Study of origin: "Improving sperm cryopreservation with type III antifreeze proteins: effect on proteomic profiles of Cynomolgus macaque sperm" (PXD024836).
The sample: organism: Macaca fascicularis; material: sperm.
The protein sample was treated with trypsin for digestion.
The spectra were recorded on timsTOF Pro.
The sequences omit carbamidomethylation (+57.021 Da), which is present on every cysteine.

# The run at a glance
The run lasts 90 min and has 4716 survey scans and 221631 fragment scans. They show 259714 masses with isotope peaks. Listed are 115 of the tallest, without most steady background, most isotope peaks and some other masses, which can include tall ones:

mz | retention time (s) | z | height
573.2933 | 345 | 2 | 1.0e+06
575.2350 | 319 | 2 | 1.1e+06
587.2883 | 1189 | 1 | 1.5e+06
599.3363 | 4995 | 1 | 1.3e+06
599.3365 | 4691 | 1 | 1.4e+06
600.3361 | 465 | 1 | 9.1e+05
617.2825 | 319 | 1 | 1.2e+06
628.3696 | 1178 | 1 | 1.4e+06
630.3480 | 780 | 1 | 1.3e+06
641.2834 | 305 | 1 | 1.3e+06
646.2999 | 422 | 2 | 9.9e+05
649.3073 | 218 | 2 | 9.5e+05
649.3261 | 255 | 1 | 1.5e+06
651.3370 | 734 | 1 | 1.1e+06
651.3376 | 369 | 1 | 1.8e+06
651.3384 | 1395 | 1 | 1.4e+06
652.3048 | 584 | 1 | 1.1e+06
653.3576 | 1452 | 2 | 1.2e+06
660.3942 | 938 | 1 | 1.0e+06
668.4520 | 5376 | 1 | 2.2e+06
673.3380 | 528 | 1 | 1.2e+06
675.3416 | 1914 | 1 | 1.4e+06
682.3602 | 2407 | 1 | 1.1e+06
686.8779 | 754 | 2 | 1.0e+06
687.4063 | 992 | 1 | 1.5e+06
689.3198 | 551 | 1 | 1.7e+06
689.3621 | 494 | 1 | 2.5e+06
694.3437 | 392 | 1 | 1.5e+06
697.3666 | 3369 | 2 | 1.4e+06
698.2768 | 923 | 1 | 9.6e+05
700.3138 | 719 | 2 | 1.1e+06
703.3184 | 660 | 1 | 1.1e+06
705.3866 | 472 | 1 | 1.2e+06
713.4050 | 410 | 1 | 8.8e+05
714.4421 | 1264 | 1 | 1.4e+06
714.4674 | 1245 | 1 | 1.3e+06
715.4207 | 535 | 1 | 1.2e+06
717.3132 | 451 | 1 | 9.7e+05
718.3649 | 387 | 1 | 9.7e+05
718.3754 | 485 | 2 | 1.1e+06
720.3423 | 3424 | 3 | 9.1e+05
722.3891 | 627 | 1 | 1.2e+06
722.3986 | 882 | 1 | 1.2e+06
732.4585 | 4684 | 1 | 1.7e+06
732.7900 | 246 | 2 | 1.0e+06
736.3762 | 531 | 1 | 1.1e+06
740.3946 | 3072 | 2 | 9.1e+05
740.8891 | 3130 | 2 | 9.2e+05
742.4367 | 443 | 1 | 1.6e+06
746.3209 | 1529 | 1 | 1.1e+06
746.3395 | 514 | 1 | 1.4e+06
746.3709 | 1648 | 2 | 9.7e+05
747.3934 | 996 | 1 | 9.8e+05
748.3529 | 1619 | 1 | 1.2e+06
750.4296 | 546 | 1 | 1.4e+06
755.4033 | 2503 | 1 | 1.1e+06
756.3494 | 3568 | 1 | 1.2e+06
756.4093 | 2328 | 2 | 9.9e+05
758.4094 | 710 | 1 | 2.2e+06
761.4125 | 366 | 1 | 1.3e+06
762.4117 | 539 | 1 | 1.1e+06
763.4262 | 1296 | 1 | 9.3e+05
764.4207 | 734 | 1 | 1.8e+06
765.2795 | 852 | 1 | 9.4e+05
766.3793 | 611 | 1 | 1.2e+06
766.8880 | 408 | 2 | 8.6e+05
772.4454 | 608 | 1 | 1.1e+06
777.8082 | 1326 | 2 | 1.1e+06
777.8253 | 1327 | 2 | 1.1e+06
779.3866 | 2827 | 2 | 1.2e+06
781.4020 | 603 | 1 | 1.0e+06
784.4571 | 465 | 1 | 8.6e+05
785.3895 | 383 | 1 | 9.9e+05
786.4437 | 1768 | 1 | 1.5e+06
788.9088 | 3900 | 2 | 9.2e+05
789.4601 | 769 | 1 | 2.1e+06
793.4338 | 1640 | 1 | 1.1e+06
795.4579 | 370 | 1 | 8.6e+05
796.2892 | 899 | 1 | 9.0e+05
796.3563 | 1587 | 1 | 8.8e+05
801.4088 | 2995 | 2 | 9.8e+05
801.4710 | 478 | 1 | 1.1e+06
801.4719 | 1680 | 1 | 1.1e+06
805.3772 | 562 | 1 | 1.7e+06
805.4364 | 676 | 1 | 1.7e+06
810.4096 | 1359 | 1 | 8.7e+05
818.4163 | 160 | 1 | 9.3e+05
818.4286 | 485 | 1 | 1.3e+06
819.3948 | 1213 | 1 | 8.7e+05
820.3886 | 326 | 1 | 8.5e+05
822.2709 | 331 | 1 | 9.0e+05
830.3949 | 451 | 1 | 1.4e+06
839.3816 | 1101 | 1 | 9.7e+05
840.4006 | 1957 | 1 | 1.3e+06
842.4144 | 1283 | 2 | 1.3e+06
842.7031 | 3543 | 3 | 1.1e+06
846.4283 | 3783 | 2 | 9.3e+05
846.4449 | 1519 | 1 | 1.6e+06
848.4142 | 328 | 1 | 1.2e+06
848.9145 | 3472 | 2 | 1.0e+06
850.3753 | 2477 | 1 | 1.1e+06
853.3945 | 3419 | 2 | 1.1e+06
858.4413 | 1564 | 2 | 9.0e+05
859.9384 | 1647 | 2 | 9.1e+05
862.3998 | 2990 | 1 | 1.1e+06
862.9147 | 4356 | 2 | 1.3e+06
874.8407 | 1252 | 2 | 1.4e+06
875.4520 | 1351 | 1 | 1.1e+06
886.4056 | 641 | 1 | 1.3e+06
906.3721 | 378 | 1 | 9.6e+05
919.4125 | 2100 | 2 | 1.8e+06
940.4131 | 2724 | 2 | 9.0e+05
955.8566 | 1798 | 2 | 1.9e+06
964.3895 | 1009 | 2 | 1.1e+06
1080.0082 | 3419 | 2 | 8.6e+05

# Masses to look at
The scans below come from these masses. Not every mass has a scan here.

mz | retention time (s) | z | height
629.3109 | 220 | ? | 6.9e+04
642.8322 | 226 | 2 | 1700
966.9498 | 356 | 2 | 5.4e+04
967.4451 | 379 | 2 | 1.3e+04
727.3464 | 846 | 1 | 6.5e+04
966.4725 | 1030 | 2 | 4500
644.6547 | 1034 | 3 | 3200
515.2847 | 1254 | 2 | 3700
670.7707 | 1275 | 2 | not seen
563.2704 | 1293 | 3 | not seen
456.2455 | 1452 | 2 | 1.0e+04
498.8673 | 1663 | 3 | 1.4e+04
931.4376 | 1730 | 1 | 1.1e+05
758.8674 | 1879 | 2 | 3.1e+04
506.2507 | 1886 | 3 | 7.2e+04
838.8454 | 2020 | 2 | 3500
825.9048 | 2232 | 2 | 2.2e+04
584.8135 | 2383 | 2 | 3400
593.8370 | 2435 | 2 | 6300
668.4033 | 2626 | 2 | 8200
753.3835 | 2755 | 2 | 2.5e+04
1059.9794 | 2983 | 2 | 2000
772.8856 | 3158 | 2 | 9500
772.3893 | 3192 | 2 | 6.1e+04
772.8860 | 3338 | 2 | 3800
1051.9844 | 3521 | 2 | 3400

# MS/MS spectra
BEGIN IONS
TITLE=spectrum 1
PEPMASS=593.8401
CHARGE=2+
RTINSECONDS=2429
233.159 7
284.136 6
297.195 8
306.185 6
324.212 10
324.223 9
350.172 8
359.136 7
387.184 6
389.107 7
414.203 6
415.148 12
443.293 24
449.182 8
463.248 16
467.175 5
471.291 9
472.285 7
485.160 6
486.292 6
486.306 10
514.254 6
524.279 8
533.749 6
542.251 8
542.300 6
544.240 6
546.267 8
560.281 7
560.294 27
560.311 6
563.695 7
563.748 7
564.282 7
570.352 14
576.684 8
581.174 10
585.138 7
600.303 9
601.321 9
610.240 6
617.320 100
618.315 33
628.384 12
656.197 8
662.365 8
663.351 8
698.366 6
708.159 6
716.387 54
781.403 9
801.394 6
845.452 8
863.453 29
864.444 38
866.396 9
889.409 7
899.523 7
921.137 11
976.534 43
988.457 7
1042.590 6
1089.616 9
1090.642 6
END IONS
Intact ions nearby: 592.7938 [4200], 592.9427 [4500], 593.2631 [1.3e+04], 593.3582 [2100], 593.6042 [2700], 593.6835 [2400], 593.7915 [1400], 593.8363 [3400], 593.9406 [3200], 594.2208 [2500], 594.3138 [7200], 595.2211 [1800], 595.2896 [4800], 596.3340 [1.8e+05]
Annotation: 463.248 y(5)+; 560.294 y(6)+; 617.320 y(7)+; 716.387 y(8)+; 863.453 y(9)+; 976.534 y(10)+; 1089.616 y(11)+; 324.223 b(3)+; 471.291 b(4)+; 845.452 y(9)-H2O+
First choice: PILFVGPTGTGK [0.50]; PLLFVGPTGTGK [0.50]

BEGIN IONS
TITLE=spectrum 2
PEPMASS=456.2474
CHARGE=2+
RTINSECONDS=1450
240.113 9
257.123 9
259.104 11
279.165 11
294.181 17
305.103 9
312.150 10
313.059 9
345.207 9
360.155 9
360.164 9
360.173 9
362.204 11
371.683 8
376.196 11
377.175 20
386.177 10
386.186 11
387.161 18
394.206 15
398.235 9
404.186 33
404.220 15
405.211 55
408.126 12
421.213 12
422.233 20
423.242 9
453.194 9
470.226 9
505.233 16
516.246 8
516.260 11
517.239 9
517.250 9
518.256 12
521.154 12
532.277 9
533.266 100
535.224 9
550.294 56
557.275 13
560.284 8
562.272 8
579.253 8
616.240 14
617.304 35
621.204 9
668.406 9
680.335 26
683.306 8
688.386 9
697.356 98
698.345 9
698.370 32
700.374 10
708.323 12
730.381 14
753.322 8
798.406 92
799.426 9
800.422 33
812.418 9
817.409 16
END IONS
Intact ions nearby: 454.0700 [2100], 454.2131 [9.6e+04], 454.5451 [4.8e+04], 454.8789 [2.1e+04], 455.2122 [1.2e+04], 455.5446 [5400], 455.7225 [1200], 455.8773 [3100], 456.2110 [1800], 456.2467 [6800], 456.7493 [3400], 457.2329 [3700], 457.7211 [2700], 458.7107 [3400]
Annotation: 294.181 y(2)+; 422.233 y(3)+; 550.294 y(4)+; 697.356 y(5)+; 798.406 y(6)+; 362.204 b(3)+; 405.211 y(3)-NH3+; 533.266 y(4)-NH3+; 680.335 y(5)-NH3+; 257.123 QQ internal; 404.186 FQQ internal; 505.233 TFQQ internal
First choice: ITFQQFK [0.99]

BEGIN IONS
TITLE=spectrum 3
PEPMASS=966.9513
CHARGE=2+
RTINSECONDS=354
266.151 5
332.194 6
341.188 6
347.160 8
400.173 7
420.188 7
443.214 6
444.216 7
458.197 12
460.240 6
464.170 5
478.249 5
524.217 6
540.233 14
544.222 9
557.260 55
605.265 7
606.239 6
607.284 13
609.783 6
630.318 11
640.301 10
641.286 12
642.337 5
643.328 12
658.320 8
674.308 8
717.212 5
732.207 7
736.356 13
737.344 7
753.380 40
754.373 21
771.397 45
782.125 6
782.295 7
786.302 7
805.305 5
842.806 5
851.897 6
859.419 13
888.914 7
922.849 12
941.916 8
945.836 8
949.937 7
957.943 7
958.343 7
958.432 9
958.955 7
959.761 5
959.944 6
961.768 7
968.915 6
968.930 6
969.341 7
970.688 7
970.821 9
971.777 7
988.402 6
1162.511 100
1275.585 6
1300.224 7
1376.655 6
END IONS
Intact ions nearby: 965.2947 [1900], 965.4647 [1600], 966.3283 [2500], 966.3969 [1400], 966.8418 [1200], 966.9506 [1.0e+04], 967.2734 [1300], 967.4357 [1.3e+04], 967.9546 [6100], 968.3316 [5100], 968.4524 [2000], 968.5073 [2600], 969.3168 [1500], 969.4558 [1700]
Annotation: 341.188 y(3)+; 478.249 y(4)+; 607.284 y(5)+; 1162.511 y(10)+; 1275.585 y(11)+; 1376.655 y(12)+; 859.419 y(15)++; 458.197 b(4)+; 557.260 b(5)+; 658.320 b(6)+; 771.397 b(7)+; 460.240 y(4)-H2O+; 540.233 b(5)-NH3+; 640.301 b(6)-H2O+; 641.286 b(6)-NH3+; 753.380 b(7)-H2O+; 754.373 b(7)-NH3+; 630.318 a(6)+; 957.943 precursor-H2O++; 958.432 precursor-NH3++
First choice: SQNQVTIPSQDQEHGHK [0.99]

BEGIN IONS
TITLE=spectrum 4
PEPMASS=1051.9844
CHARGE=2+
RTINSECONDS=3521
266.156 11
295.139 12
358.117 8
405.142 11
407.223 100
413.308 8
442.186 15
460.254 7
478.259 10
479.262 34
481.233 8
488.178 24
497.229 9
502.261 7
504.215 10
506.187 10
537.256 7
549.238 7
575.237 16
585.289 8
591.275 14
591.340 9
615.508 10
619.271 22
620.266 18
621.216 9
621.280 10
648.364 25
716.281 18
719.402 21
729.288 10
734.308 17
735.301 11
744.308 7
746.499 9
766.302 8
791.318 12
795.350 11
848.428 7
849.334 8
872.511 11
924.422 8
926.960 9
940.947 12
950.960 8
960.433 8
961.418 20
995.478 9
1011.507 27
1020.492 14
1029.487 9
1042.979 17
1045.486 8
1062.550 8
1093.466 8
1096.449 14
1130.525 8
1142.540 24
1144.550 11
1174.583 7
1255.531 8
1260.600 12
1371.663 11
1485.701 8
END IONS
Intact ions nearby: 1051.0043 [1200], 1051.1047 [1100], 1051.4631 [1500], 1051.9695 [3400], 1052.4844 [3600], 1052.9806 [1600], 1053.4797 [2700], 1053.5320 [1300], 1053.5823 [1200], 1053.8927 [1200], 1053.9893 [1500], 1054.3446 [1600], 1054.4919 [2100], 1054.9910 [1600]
Annotation: 407.223 y(3)+; 478.259 y(4)+; 591.340 y(5)+; 648.364 y(6)+; 719.402 y(7)+; 848.428 y(8)+; 1011.507 y(9)+; 1142.540 y(10)+; 405.142 b(4)+; 506.187 b(5)+; 619.271 b(6)+; 734.308 b(7)+; 791.318 b(8)+; 961.418 b(10)+; 1255.531 b(12)+; 460.254 y(4)-H2O+; 442.186 b(5)-CH4SO+; 488.178 b(5)-H2O+; 716.281 b(7)-H2O+; 591.275 a(6)+; 1042.979 precursor-H2O++
First choice: ADAM(+15.99)TLDGGLMYEAGLAPYK [0.99]

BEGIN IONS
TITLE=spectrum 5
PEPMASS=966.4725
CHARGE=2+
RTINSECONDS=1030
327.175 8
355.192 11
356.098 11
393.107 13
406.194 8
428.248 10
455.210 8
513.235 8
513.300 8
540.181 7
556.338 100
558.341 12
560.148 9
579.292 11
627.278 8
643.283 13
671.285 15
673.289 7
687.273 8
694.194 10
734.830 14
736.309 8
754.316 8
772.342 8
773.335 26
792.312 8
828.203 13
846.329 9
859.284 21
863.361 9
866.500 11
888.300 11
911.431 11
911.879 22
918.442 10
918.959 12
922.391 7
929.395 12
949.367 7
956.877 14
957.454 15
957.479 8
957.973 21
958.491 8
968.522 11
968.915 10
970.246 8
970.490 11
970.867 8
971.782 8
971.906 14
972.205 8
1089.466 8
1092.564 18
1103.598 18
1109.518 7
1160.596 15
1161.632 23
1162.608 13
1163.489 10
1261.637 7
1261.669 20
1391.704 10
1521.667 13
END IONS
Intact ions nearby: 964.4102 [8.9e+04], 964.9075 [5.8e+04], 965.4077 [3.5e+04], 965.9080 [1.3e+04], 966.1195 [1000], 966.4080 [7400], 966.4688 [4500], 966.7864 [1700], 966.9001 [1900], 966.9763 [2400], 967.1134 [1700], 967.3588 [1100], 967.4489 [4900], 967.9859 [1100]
Annotation: 556.338 y(5)+; 1103.598 y(10)+; 1261.669 y(12)+; 455.210 b(4)+; 671.285 b(6)+; 772.342 b(7)+; 1089.466 b(10)+; 754.316 b(7)-H2O+; 957.479 precursor-H2O++; 957.973 precursor-NH3++
First choice: PVEESETGPYSSIPSKPK [0.90]

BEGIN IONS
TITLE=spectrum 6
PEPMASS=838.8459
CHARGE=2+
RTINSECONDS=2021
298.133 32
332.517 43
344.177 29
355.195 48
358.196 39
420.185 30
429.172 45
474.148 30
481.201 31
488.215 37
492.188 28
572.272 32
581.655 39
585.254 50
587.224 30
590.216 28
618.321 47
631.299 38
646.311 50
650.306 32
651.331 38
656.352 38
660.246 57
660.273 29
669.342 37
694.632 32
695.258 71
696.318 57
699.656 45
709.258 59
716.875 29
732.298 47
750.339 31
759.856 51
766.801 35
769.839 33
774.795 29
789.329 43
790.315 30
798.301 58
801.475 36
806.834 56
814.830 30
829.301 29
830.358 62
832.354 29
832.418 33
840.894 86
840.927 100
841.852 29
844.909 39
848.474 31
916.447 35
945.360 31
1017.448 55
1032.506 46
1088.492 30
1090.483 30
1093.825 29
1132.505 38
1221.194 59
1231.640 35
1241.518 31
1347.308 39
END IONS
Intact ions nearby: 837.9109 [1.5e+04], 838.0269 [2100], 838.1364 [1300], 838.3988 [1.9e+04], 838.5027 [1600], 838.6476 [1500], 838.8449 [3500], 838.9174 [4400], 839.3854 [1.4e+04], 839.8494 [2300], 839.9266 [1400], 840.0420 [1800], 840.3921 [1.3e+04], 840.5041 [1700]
Annotation: 618.321 y(5)+; 1017.448 y(8)+; 1088.492 y(9)+; 790.315 y(13)++; 298.133 b(3)+; 429.172 b(4)+; 660.246 b(6)+; 587.224 b(10)++; 709.258 b(12)++; 830.358 precursor-NH3++
First choice: PAEMCAHFDNDEIK [0.99]

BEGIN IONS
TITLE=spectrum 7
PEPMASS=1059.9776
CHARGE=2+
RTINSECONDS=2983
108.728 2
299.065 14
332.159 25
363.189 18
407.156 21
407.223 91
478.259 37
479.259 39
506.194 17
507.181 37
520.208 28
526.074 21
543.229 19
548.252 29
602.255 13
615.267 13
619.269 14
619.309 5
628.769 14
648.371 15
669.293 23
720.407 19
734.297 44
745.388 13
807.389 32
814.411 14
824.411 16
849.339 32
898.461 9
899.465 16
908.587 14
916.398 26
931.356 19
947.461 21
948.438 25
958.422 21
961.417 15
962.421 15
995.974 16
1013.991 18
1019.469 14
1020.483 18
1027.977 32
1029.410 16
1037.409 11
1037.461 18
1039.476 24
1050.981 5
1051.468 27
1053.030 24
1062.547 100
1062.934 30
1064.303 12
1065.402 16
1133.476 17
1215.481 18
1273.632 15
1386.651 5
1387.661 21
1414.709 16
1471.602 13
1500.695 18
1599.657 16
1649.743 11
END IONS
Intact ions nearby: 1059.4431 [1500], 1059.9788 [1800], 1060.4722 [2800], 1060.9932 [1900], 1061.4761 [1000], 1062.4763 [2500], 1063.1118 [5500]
Relative to scan 4, this peptide measures about 15.99 Da heavier. The peaks in common include that scan's b(5)+, b(6)+, b(7)+, b(10)+, y(3)+, y(4)+ and y(6)+.
Annotation: 407.223 y(3)+; 478.259 y(4)+; 648.371 y(6)+; 1500.695 y(14)+; 807.389 y(15)++; 506.194 b(5)+; 619.269 b(6)+; 734.297 b(7)+; 961.417 b(10)+; 1471.602 b(14)+; 958.422 y(18)-NH3++; 1027.977 precursor-CH4SO++; 1050.981 precursor-H2O++; 1051.468 precursor-NH3++; 332.159 APY internal; 962.421 b(10)+ 13C
First choice: ADAM(+15.99)TLDGGLM(+15.99)YEAGLAPYK [0.90]

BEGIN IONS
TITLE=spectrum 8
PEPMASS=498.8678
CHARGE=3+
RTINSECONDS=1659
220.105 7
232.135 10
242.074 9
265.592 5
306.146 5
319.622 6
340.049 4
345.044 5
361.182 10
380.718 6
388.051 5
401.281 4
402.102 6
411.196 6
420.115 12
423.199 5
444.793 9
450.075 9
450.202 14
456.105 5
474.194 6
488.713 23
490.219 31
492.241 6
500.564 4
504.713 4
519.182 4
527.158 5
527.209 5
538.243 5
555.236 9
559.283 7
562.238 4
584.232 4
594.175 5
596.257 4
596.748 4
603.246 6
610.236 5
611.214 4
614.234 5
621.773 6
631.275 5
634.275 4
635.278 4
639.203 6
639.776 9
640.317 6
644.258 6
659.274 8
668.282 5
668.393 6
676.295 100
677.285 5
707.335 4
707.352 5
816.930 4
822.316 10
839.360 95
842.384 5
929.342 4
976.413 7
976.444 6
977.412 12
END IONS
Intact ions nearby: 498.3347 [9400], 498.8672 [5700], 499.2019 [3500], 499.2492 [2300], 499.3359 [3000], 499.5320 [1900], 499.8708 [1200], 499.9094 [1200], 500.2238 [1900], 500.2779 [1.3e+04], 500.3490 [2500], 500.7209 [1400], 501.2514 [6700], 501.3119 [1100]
Annotation: 232.135 y(2)+; 361.182 y(3)+; 490.219 y(4)+; 676.295 y(5)+; 839.360 y(6)+; 976.413 y(7)+; 488.713 y(7)++; 538.243 y(8)++; 420.115 b(4)+; 519.182 b(5)+; 659.274 y(5)-NH3+; 402.102 b(4)-H2O+; 319.622 b(6)-H2O++
First choice: CGSDVHYWEEGR [0.99]

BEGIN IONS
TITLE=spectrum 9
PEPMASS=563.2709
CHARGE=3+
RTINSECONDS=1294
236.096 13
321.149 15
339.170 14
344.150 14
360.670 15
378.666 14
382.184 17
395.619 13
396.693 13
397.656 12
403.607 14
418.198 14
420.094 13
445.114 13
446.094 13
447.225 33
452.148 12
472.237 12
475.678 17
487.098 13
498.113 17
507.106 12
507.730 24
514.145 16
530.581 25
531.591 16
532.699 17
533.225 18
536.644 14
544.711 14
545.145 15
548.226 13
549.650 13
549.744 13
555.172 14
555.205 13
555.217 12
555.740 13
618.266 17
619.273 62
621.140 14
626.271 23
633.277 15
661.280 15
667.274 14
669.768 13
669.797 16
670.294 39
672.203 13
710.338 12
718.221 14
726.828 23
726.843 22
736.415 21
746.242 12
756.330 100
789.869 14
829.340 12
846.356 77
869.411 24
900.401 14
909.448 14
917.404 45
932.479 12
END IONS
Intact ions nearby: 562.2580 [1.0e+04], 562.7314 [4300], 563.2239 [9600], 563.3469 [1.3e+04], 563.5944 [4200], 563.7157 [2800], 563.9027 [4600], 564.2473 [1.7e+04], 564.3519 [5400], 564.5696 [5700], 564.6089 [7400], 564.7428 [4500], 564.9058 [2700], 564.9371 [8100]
Annotation: 447.225 y(4)+; 619.273 y(6)+; 756.330 y(7)+; 378.666 y(7)++; 869.411 y(8)+; 626.271 y(11)++; 669.797 y(12)++; 932.479 b(8)+; 661.280 y(12)-NH3++; 382.184 MLH internal
First choice: VHLSHNMLHGDGTNR [0.70]; another sequence or form [0.30]

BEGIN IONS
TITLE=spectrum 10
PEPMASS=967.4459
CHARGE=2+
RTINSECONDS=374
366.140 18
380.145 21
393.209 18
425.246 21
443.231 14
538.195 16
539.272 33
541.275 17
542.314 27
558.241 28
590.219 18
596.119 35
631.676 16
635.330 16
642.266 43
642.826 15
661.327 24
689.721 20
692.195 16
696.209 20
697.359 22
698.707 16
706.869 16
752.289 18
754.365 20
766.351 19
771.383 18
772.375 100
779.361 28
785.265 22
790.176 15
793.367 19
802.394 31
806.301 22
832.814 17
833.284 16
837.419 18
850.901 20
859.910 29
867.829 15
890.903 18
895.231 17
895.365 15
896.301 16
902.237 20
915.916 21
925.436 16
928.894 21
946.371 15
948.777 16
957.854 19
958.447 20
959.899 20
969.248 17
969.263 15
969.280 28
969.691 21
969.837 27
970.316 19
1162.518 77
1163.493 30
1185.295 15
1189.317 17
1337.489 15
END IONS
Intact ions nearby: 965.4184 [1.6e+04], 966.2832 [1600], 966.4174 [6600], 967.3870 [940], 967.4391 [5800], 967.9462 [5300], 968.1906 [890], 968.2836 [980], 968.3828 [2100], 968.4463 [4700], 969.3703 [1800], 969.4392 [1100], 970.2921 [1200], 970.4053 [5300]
Annotation: 1162.518 y(10)+; 802.394 y(14)++; 859.910 y(15)++; 558.241 b(5)+; 772.375 b(7)+; 850.901 y(15)-H2O++; 642.266 b(6)-NH3+; 754.365 b(7)-H2O+; 958.447 precursor-H2O++
First choice: SQN(+0.98)QVTIPSQDQEHGHK [0.40]; another sequence or form [0.60]

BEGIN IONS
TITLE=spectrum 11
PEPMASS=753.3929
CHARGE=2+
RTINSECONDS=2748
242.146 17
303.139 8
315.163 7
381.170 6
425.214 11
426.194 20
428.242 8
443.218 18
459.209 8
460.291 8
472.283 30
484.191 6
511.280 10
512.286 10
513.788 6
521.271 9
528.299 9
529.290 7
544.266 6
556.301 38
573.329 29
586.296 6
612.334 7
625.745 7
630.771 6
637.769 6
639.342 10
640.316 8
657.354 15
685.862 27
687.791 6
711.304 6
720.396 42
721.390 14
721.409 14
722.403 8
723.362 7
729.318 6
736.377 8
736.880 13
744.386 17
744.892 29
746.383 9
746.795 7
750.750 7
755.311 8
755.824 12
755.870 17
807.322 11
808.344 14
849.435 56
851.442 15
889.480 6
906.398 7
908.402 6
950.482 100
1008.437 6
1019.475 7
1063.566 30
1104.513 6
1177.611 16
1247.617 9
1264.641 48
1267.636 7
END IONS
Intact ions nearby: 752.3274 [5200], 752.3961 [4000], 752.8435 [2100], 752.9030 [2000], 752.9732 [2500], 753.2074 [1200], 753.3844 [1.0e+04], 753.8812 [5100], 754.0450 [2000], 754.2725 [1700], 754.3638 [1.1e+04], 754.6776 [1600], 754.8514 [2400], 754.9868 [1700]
Annotation: 472.283 y(4)+; 573.329 y(5)+; 720.396 y(6)+; 849.435 y(7)+; 950.482 y(8)+; 1063.566 y(9)+; 1177.611 y(10)+; 1264.641 y(11)+; 242.146 b(2)+; 443.218 b(4)+; 556.301 b(5)+; 657.354 b(6)+; 1247.617 y(11)-NH3+; 425.214 b(4)-H2O+; 426.194 b(4)-NH3+; 639.342 b(6)-H2O+; 640.316 b(6)-NH3+; 1104.513 b(10)-NH3+; 744.386 precursor-H2O++; 315.163 SNL internal; 744.892 precursor-H2O++ 13C
First choice: LQSNLTEFTSLPR [0.99]

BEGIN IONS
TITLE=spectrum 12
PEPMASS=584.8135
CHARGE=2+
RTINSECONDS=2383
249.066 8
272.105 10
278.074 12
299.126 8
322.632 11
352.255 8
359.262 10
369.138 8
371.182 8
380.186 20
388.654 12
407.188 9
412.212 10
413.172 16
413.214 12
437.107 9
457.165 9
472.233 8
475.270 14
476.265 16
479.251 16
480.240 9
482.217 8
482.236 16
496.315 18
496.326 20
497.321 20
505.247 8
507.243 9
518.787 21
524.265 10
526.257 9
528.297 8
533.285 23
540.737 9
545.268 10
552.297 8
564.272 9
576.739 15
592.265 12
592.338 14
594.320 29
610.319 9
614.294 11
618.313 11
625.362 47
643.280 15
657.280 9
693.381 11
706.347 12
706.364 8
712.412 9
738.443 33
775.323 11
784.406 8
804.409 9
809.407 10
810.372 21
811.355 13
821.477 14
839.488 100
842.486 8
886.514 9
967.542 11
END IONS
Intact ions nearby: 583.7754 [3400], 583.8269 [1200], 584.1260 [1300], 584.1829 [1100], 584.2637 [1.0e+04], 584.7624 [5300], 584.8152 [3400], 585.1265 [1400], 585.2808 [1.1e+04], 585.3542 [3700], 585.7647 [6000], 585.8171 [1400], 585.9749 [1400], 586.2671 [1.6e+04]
Annotation: 359.262 y(3)+; 496.326 y(4)+; 625.362 y(5)+; 738.443 y(6)+; 839.488 y(7)+; 967.542 y(8)+; 810.372 b(7)+; 821.477 y(7)-H2O+; 475.270 y(8)-H2O++; 518.787 y(9)-H2O++; 413.172 b(4)-H2O+; 526.257 b(5)-H2O+; 472.233 QTIE internal
First choice: NSQTIEHIVK [0.99]

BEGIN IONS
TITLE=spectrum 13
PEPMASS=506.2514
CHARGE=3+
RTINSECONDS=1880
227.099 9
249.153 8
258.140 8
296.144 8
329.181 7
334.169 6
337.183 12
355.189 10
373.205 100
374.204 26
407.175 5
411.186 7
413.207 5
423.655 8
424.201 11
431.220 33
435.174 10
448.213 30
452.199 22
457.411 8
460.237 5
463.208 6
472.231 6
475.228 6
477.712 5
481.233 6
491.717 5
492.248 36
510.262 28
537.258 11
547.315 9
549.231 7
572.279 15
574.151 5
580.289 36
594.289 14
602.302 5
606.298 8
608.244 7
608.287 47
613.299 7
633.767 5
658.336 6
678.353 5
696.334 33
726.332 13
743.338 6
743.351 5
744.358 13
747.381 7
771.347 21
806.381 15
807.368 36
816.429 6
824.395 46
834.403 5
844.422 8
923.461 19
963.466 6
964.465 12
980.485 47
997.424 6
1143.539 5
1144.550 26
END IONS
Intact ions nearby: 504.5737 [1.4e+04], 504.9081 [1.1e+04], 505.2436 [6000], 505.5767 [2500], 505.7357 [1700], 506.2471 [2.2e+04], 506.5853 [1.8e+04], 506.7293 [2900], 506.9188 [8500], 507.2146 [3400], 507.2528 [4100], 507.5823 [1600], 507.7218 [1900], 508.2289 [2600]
Annotation: 373.205 y(3)+; 510.262 y(4)+; 696.334 y(5)+; 824.395 y(6)+; 923.461 y(7)+; 980.485 y(8)+; 1143.539 y(9)+; 572.279 y(9)++; 374.204 b(3)+; 537.258 b(4)+; 594.289 b(5)+; 1144.550 b(9)+; 258.140 y(2)-H2O+; 355.189 y(3)-H2O+; 492.248 y(4)-H2O+; 806.381 y(6)-H2O+; 807.368 y(6)-NH3+; 963.466 y(8)-NH3+; 227.099 PE internal; 448.213 YGVQ internal; 452.199 QWH internal
First choice: YPIYGVQWHPEK [0.99]

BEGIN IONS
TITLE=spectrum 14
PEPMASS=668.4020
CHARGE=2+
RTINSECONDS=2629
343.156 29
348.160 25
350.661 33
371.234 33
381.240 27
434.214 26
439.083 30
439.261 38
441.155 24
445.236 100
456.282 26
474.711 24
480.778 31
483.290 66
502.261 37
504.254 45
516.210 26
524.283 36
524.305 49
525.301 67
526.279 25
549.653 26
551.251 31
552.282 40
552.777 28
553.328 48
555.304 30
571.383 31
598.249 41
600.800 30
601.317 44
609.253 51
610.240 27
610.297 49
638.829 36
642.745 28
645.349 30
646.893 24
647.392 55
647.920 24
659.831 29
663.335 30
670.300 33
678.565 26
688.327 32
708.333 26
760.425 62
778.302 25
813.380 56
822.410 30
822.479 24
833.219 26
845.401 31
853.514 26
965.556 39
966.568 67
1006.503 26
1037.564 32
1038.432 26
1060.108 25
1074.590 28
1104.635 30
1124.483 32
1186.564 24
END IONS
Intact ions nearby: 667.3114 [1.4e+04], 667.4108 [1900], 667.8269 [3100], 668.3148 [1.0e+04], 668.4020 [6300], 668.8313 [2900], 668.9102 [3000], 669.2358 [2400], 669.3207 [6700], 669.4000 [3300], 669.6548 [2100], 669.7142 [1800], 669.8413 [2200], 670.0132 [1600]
Annotation: nothing assigned
First choice: unassigned

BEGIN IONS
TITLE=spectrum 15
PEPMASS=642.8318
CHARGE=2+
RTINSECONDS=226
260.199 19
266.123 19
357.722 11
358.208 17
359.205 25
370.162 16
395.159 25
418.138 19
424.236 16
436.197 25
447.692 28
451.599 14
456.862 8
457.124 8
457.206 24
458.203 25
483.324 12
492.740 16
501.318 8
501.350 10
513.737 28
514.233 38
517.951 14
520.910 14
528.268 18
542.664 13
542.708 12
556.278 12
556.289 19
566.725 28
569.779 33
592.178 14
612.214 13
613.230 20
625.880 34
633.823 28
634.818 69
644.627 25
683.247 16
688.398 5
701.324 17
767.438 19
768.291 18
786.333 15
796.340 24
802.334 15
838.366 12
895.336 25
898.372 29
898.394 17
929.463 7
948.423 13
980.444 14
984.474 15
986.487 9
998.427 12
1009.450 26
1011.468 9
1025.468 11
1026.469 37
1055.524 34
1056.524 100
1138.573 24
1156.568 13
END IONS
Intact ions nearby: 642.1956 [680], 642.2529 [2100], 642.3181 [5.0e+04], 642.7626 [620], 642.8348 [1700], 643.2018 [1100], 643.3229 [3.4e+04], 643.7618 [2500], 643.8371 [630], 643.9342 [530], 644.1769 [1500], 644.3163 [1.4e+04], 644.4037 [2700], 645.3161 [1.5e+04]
Annotation: 260.199 y(2)+; 767.438 y(6)+; 984.474 y(8)+; 492.740 y(8)++; 1055.524 y(9)+; 528.268 y(9)++; 1156.568 y(10)+; 358.208 b(4)+; 1025.468 b(9)+; 1138.573 b(10)+; 569.779 b(10)++; 483.324 y(4)-H2O+; 447.692 b(8)-H2O++; 633.823 precursor-H2O++
First choice: KTAGCEHQLLK [0.99]

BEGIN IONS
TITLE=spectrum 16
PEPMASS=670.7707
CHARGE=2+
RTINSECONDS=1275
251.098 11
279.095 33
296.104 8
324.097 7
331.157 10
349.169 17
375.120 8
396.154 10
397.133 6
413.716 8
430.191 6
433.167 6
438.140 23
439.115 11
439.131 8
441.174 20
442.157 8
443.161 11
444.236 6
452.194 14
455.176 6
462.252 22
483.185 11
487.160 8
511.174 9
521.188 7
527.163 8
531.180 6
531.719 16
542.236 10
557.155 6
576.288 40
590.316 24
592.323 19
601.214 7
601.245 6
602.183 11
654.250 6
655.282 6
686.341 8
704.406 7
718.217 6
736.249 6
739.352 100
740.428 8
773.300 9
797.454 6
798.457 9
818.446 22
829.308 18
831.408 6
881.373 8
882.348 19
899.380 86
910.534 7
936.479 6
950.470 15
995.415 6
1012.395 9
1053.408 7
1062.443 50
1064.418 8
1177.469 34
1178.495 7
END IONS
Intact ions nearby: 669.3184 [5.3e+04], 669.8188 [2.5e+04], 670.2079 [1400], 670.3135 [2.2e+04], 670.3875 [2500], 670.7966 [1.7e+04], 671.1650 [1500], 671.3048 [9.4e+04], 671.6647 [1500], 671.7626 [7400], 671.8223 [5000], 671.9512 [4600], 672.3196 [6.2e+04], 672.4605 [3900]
Annotation: 349.169 y(3)+; 462.252 y(4)+; 576.288 y(5)+; 739.352 y(6)+; 899.380 y(7)+; 1062.443 y(8)+; 531.719 y(8)++; 1177.469 y(9)+; 279.095 b(2)+; 442.157 b(3)+; 602.183 b(4)+; 331.157 y(3)-H2O+; 444.236 y(4)-H2O+; 881.373 y(7)-H2O+; 882.348 y(7)-NH3+; 251.098 a(2)+; 296.104 YC-CO internal; 324.097 YC internal; 430.191 NIDS internal; 438.140 CYN internal; 487.160 YCY internal
First choice: YDYCYNIDSK [0.99]

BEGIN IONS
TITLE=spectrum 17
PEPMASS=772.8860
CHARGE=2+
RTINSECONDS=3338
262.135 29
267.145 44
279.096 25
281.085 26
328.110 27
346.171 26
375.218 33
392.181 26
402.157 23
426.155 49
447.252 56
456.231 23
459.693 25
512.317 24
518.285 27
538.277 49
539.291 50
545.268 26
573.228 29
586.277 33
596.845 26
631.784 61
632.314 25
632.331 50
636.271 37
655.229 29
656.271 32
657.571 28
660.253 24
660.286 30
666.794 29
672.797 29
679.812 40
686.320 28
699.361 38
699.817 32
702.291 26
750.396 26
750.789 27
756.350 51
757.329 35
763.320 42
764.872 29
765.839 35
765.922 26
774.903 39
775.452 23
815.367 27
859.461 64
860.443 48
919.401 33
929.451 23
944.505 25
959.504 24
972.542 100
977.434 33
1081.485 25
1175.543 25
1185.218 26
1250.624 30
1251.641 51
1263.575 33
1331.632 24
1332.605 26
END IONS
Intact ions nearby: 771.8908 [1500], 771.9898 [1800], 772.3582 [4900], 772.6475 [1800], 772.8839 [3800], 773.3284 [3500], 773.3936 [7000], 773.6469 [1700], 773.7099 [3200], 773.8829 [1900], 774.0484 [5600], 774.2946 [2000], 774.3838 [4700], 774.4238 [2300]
Annotation: 447.252 y(4)+; 518.285 y(5)+; 632.331 y(6)+; 859.461 y(8)+; 972.542 y(9)+; 1250.624 y(11)+; 699.361 y(12)++; 573.228 b(4)+; 686.320 b(5)+; 1081.485 b(9)-NH3+; 267.145 a(2)+; 392.181 N(+0.98)YI internal
First choice: FFN(+0.98)YINLNAVSNK [0.98]

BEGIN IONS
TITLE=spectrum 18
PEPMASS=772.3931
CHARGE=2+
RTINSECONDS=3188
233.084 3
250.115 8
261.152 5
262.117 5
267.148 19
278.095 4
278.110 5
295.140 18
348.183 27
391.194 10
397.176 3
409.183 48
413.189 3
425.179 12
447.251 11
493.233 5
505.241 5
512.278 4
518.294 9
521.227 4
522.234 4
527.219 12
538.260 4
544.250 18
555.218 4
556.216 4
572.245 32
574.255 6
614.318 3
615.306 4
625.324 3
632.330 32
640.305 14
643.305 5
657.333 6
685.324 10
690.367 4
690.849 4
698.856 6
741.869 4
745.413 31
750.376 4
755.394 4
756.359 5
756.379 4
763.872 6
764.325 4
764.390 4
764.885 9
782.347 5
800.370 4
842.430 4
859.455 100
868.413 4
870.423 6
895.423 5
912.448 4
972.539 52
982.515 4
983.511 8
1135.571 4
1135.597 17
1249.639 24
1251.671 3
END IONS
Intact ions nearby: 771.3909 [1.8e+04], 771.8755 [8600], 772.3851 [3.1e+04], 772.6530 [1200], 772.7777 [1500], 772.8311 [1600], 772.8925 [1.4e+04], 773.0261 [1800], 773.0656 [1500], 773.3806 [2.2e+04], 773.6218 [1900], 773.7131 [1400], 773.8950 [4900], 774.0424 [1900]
Compared with scan 17, this peptide measures about 0.99 Da lighter. Shared peaks include that scan's y(4)+, y(5)+, y(6)+, y(8)+ and y(9)+. Moved by the same mass, divided by the ion's charge: that scan's b(4)+ to 572.245, b(5)+ to 685.324, y(11)+ to 1249.639, y(12)++ to 698.856.
Annotation: 261.152 y(2)+; 348.183 y(3)+; 447.251 y(4)+; 518.294 y(5)+; 632.330 y(6)+; 745.413 y(7)+; 859.455 y(8)+; 972.539 y(9)+; 1135.597 y(10)+; 1249.639 y(11)+; 625.324 y(11)++; 698.856 y(12)++; 295.140 b(2)+; 409.183 b(3)+; 572.245 b(4)+; 685.324 b(5)+; 912.448 b(7)+; 614.318 y(6)-H2O+; 615.306 y(6)-NH3+; 842.430 y(8)-NH3+; 555.218 b(4)-NH3+; 782.347 b(6)-NH3+; 895.423 b(7)-NH3+; 267.148 a(2)+; 544.250 a(4)+; 657.333 a(5)+; 763.872 precursor-NH3++; 250.115 NY-CO internal; 262.117 FN internal; 278.110 NY internal; 391.194 NYI internal; 425.179 FNY internal; 538.260 FNYI internal
First choice: FFNYINLNAVSNK [0.99]

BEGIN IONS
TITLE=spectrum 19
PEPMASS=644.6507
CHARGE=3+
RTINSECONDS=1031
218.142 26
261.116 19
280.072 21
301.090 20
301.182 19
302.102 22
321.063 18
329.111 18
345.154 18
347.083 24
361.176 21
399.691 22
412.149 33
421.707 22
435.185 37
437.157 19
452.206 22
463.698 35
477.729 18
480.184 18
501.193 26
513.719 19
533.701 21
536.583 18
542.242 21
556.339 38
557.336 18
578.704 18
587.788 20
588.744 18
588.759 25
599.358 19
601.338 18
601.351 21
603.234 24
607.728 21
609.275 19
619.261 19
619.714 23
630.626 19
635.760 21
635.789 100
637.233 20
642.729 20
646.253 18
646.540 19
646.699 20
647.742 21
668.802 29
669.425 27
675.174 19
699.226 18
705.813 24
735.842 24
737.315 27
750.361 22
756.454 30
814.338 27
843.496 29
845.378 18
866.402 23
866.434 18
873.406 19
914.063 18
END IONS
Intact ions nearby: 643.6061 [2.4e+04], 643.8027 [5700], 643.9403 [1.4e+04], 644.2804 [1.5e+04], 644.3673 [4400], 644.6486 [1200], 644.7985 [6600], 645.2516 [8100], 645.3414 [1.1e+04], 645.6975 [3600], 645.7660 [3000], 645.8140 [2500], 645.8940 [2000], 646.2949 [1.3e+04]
Annotation: 556.339 y(5)+; 669.425 y(6)+; 756.454 y(7)+; 843.496 y(8)+; 542.242 b(5)+
First choice: PVEESETGPYSSIPSKPK [0.75]; another sequence or form [0.25]

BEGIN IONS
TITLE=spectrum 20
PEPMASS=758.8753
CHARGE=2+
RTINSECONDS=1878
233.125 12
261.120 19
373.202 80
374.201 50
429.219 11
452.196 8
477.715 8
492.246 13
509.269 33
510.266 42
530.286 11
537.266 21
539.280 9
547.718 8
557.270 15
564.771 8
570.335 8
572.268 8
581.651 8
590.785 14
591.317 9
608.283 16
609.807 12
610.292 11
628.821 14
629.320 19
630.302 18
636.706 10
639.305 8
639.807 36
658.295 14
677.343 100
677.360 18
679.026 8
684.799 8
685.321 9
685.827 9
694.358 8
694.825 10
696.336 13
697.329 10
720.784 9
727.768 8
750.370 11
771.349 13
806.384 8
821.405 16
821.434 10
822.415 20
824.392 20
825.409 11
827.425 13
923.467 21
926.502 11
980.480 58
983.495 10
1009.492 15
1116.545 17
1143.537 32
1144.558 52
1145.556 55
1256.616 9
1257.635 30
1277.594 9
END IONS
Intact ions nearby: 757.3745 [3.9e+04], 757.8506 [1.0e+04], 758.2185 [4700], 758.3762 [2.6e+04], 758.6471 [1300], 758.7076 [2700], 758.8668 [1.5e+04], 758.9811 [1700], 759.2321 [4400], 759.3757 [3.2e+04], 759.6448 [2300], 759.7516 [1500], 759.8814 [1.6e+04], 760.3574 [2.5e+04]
Same neutral mass as scan 13, in a different charge state and at about the same time. The peaks in common include that scan's y(3)+, y(4)+, y(5)+, y(6)+, y(7)+, y(8)+, y(9)+ and y(9)++.
Annotation: 373.202 y(3)+; 510.266 y(4)+; 696.336 y(5)+; 824.392 y(6)+; 923.467 y(7)+; 980.480 y(8)+; 1143.537 y(9)+; 572.268 y(9)++; 1256.616 y(10)+; 628.821 y(10)++; 677.343 y(11)++; 261.120 b(2)+; 374.201 b(3)+; 537.266 b(4)+; 821.405 b(7)+; 1144.558 b(9)+; 685.827 b(11)++; 492.246 y(4)-H2O+; 806.384 y(6)-H2O+; 233.125 a(2)+; 509.269 a(4)+; 1116.545 a(9)+; 750.370 precursor-NH3++; 452.196 QWH internal; 629.320 y(10)++ 13C; 1145.556 b(9)+ 13C
First choice: YPIYGVQWHPEK [0.99]

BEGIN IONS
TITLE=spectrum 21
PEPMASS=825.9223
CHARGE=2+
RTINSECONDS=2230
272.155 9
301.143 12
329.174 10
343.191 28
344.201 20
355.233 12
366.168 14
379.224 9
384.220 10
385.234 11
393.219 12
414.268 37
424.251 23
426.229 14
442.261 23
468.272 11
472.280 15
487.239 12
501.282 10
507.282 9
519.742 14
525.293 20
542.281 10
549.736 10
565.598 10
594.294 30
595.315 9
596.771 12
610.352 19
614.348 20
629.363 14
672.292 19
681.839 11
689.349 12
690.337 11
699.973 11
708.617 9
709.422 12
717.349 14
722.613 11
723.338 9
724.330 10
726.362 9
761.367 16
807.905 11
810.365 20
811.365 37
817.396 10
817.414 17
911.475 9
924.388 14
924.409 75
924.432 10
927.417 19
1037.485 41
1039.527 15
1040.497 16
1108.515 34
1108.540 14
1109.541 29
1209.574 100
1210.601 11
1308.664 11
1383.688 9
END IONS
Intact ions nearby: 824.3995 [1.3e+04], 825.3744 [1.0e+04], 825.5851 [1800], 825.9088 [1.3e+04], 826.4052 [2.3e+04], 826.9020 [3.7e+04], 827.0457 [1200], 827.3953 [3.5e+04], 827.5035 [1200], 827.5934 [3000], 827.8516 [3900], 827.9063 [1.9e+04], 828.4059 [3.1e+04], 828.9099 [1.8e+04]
Annotation: 393.219 y(3)+; 594.294 y(5)+; 723.338 y(6)+; 810.365 y(7)+; 924.409 y(8)+; 1037.485 y(9)+; 1108.540 y(10)+; 1209.574 y(11)+; 1308.664 y(12)+; 690.337 y(13)++; 272.155 b(3)+; 343.191 b(4)+; 442.261 b(5)+; 614.348 b(7)+; 596.771 y(11)-NH3++; 681.839 y(13)-NH3++; 717.349 y(14)-NH3++; 424.251 b(5)-H2O+; 525.293 b(6)-H2O+; 709.422 b(8)-H2O+; 911.475 b(10)-NH3+; 1039.527 b(11)-H2O+; 1040.497 b(11)-NH3+; 414.268 a(5)+; 817.414 precursor-NH3++
First choice: LSAAVTALNSESNFAR [0.99]

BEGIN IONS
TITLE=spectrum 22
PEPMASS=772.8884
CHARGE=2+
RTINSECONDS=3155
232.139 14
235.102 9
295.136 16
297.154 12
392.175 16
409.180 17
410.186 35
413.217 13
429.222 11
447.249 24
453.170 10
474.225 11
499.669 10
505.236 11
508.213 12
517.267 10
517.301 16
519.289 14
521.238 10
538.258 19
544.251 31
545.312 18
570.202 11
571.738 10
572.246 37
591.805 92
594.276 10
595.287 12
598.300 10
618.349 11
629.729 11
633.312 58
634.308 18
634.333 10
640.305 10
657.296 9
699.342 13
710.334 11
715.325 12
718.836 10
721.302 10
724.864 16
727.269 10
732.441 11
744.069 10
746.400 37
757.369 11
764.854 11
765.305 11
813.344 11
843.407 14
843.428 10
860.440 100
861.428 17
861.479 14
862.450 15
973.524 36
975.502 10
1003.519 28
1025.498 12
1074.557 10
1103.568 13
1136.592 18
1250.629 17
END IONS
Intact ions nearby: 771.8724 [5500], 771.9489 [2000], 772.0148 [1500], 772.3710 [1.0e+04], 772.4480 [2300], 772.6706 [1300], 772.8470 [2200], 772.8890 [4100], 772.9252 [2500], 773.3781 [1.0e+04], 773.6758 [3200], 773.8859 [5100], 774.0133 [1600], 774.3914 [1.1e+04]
Relative to scan 18, the neutral mass is about 0.99 Da heavier. The peaks in common include scan 18's b(2)+, b(3)+, b(4)+ and y(4)+. Moved by the same mass: scan 18's y(6)+ to 633.312, y(7)+ to 746.400, y(8)+ to 860.440, y(9)+ to 973.524, y(10)+ to 1136.592.
Annotation: 447.249 y(4)+; 633.312 y(6)+; 746.400 y(7)+; 860.440 y(8)+; 973.524 y(9)+; 1136.592 y(10)+; 1250.629 y(11)+; 699.342 y(12)++; 295.136 b(2)+; 409.180 b(3)+; 572.246 b(4)+; 843.428 y(8)-NH3+; 544.251 a(4)+; 505.236 NYIN internal; 538.258 FNYI internal
First choice: FFNYINLN(+0.98)AVSNK [0.80]; FFNYINLNAVSN(+0.98)K [0.15]

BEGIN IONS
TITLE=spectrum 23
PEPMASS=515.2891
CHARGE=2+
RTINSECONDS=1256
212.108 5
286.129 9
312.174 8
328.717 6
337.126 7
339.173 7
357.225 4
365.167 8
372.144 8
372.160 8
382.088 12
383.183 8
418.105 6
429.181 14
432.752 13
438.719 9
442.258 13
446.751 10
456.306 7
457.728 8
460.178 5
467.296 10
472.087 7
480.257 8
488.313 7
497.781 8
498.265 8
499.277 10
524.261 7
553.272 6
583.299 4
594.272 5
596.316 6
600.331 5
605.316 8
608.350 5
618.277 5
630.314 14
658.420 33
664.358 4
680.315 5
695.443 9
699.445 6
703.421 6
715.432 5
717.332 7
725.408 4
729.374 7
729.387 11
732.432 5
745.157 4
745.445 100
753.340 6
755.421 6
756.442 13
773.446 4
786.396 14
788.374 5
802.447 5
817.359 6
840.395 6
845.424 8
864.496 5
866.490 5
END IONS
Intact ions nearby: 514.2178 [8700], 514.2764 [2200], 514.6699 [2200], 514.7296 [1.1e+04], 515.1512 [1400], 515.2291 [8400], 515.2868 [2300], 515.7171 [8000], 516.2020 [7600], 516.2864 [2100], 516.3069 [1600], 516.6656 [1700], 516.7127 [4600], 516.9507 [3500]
Annotation: 488.313 y(4)+; 658.420 y(6)+; 745.445 y(7)+; 372.160 b(3)+; 429.181 b(4)+; 357.225 y(3)-H2O+; 864.496 y(8)-H2O+; 432.752 y(8)-H2O++; 524.261 b(5)-H2O+
First choice: FHSGLLLSR [0.90]

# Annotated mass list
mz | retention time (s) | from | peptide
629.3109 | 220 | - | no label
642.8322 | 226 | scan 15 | KTAGCEHQLLK
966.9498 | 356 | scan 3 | SQNQVTIPSQDQEHGHK
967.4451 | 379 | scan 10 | SQN(+0.98)QVTIPSQDQEHGHK (only a guess)
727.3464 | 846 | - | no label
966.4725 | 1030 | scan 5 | PVEESETGPYSSIPSKPK
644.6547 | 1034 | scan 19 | PVEESETGPYSSIPSKPK (uncertain)
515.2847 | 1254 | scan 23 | FHSGLLLSR
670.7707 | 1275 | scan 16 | YDYCYNIDSK
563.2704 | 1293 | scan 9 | VHLSHNMLHGDGTNR (uncertain)
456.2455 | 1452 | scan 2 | ITFQQFK
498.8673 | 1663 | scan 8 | CGSDVHYWEEGR
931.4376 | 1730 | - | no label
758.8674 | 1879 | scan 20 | YPIYGVQWHPEK
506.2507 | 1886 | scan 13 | YPIYGVQWHPEK
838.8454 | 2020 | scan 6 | PAEMCAHFDNDEIK
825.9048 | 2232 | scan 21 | LSAAVTALNSESNFAR
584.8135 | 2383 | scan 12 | NSQTIEHIVK
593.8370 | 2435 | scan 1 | PILFVGPTGTGK (I or L uncertain)
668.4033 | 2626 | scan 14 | no label
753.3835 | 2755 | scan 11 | LQSNLTEFTSLPR
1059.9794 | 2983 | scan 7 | ADAM(+15.99)TLDGGLM(+15.99)YEAGLAPYK
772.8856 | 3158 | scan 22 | FFNYINLN(+0.98)AVSNK (site uncertain)
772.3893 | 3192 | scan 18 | FFNYINLNAVSNK
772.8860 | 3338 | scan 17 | FFN(+0.98)YINLNAVSNK
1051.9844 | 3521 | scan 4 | ADAM(+15.99)TLDGGLMYEAGLAPYK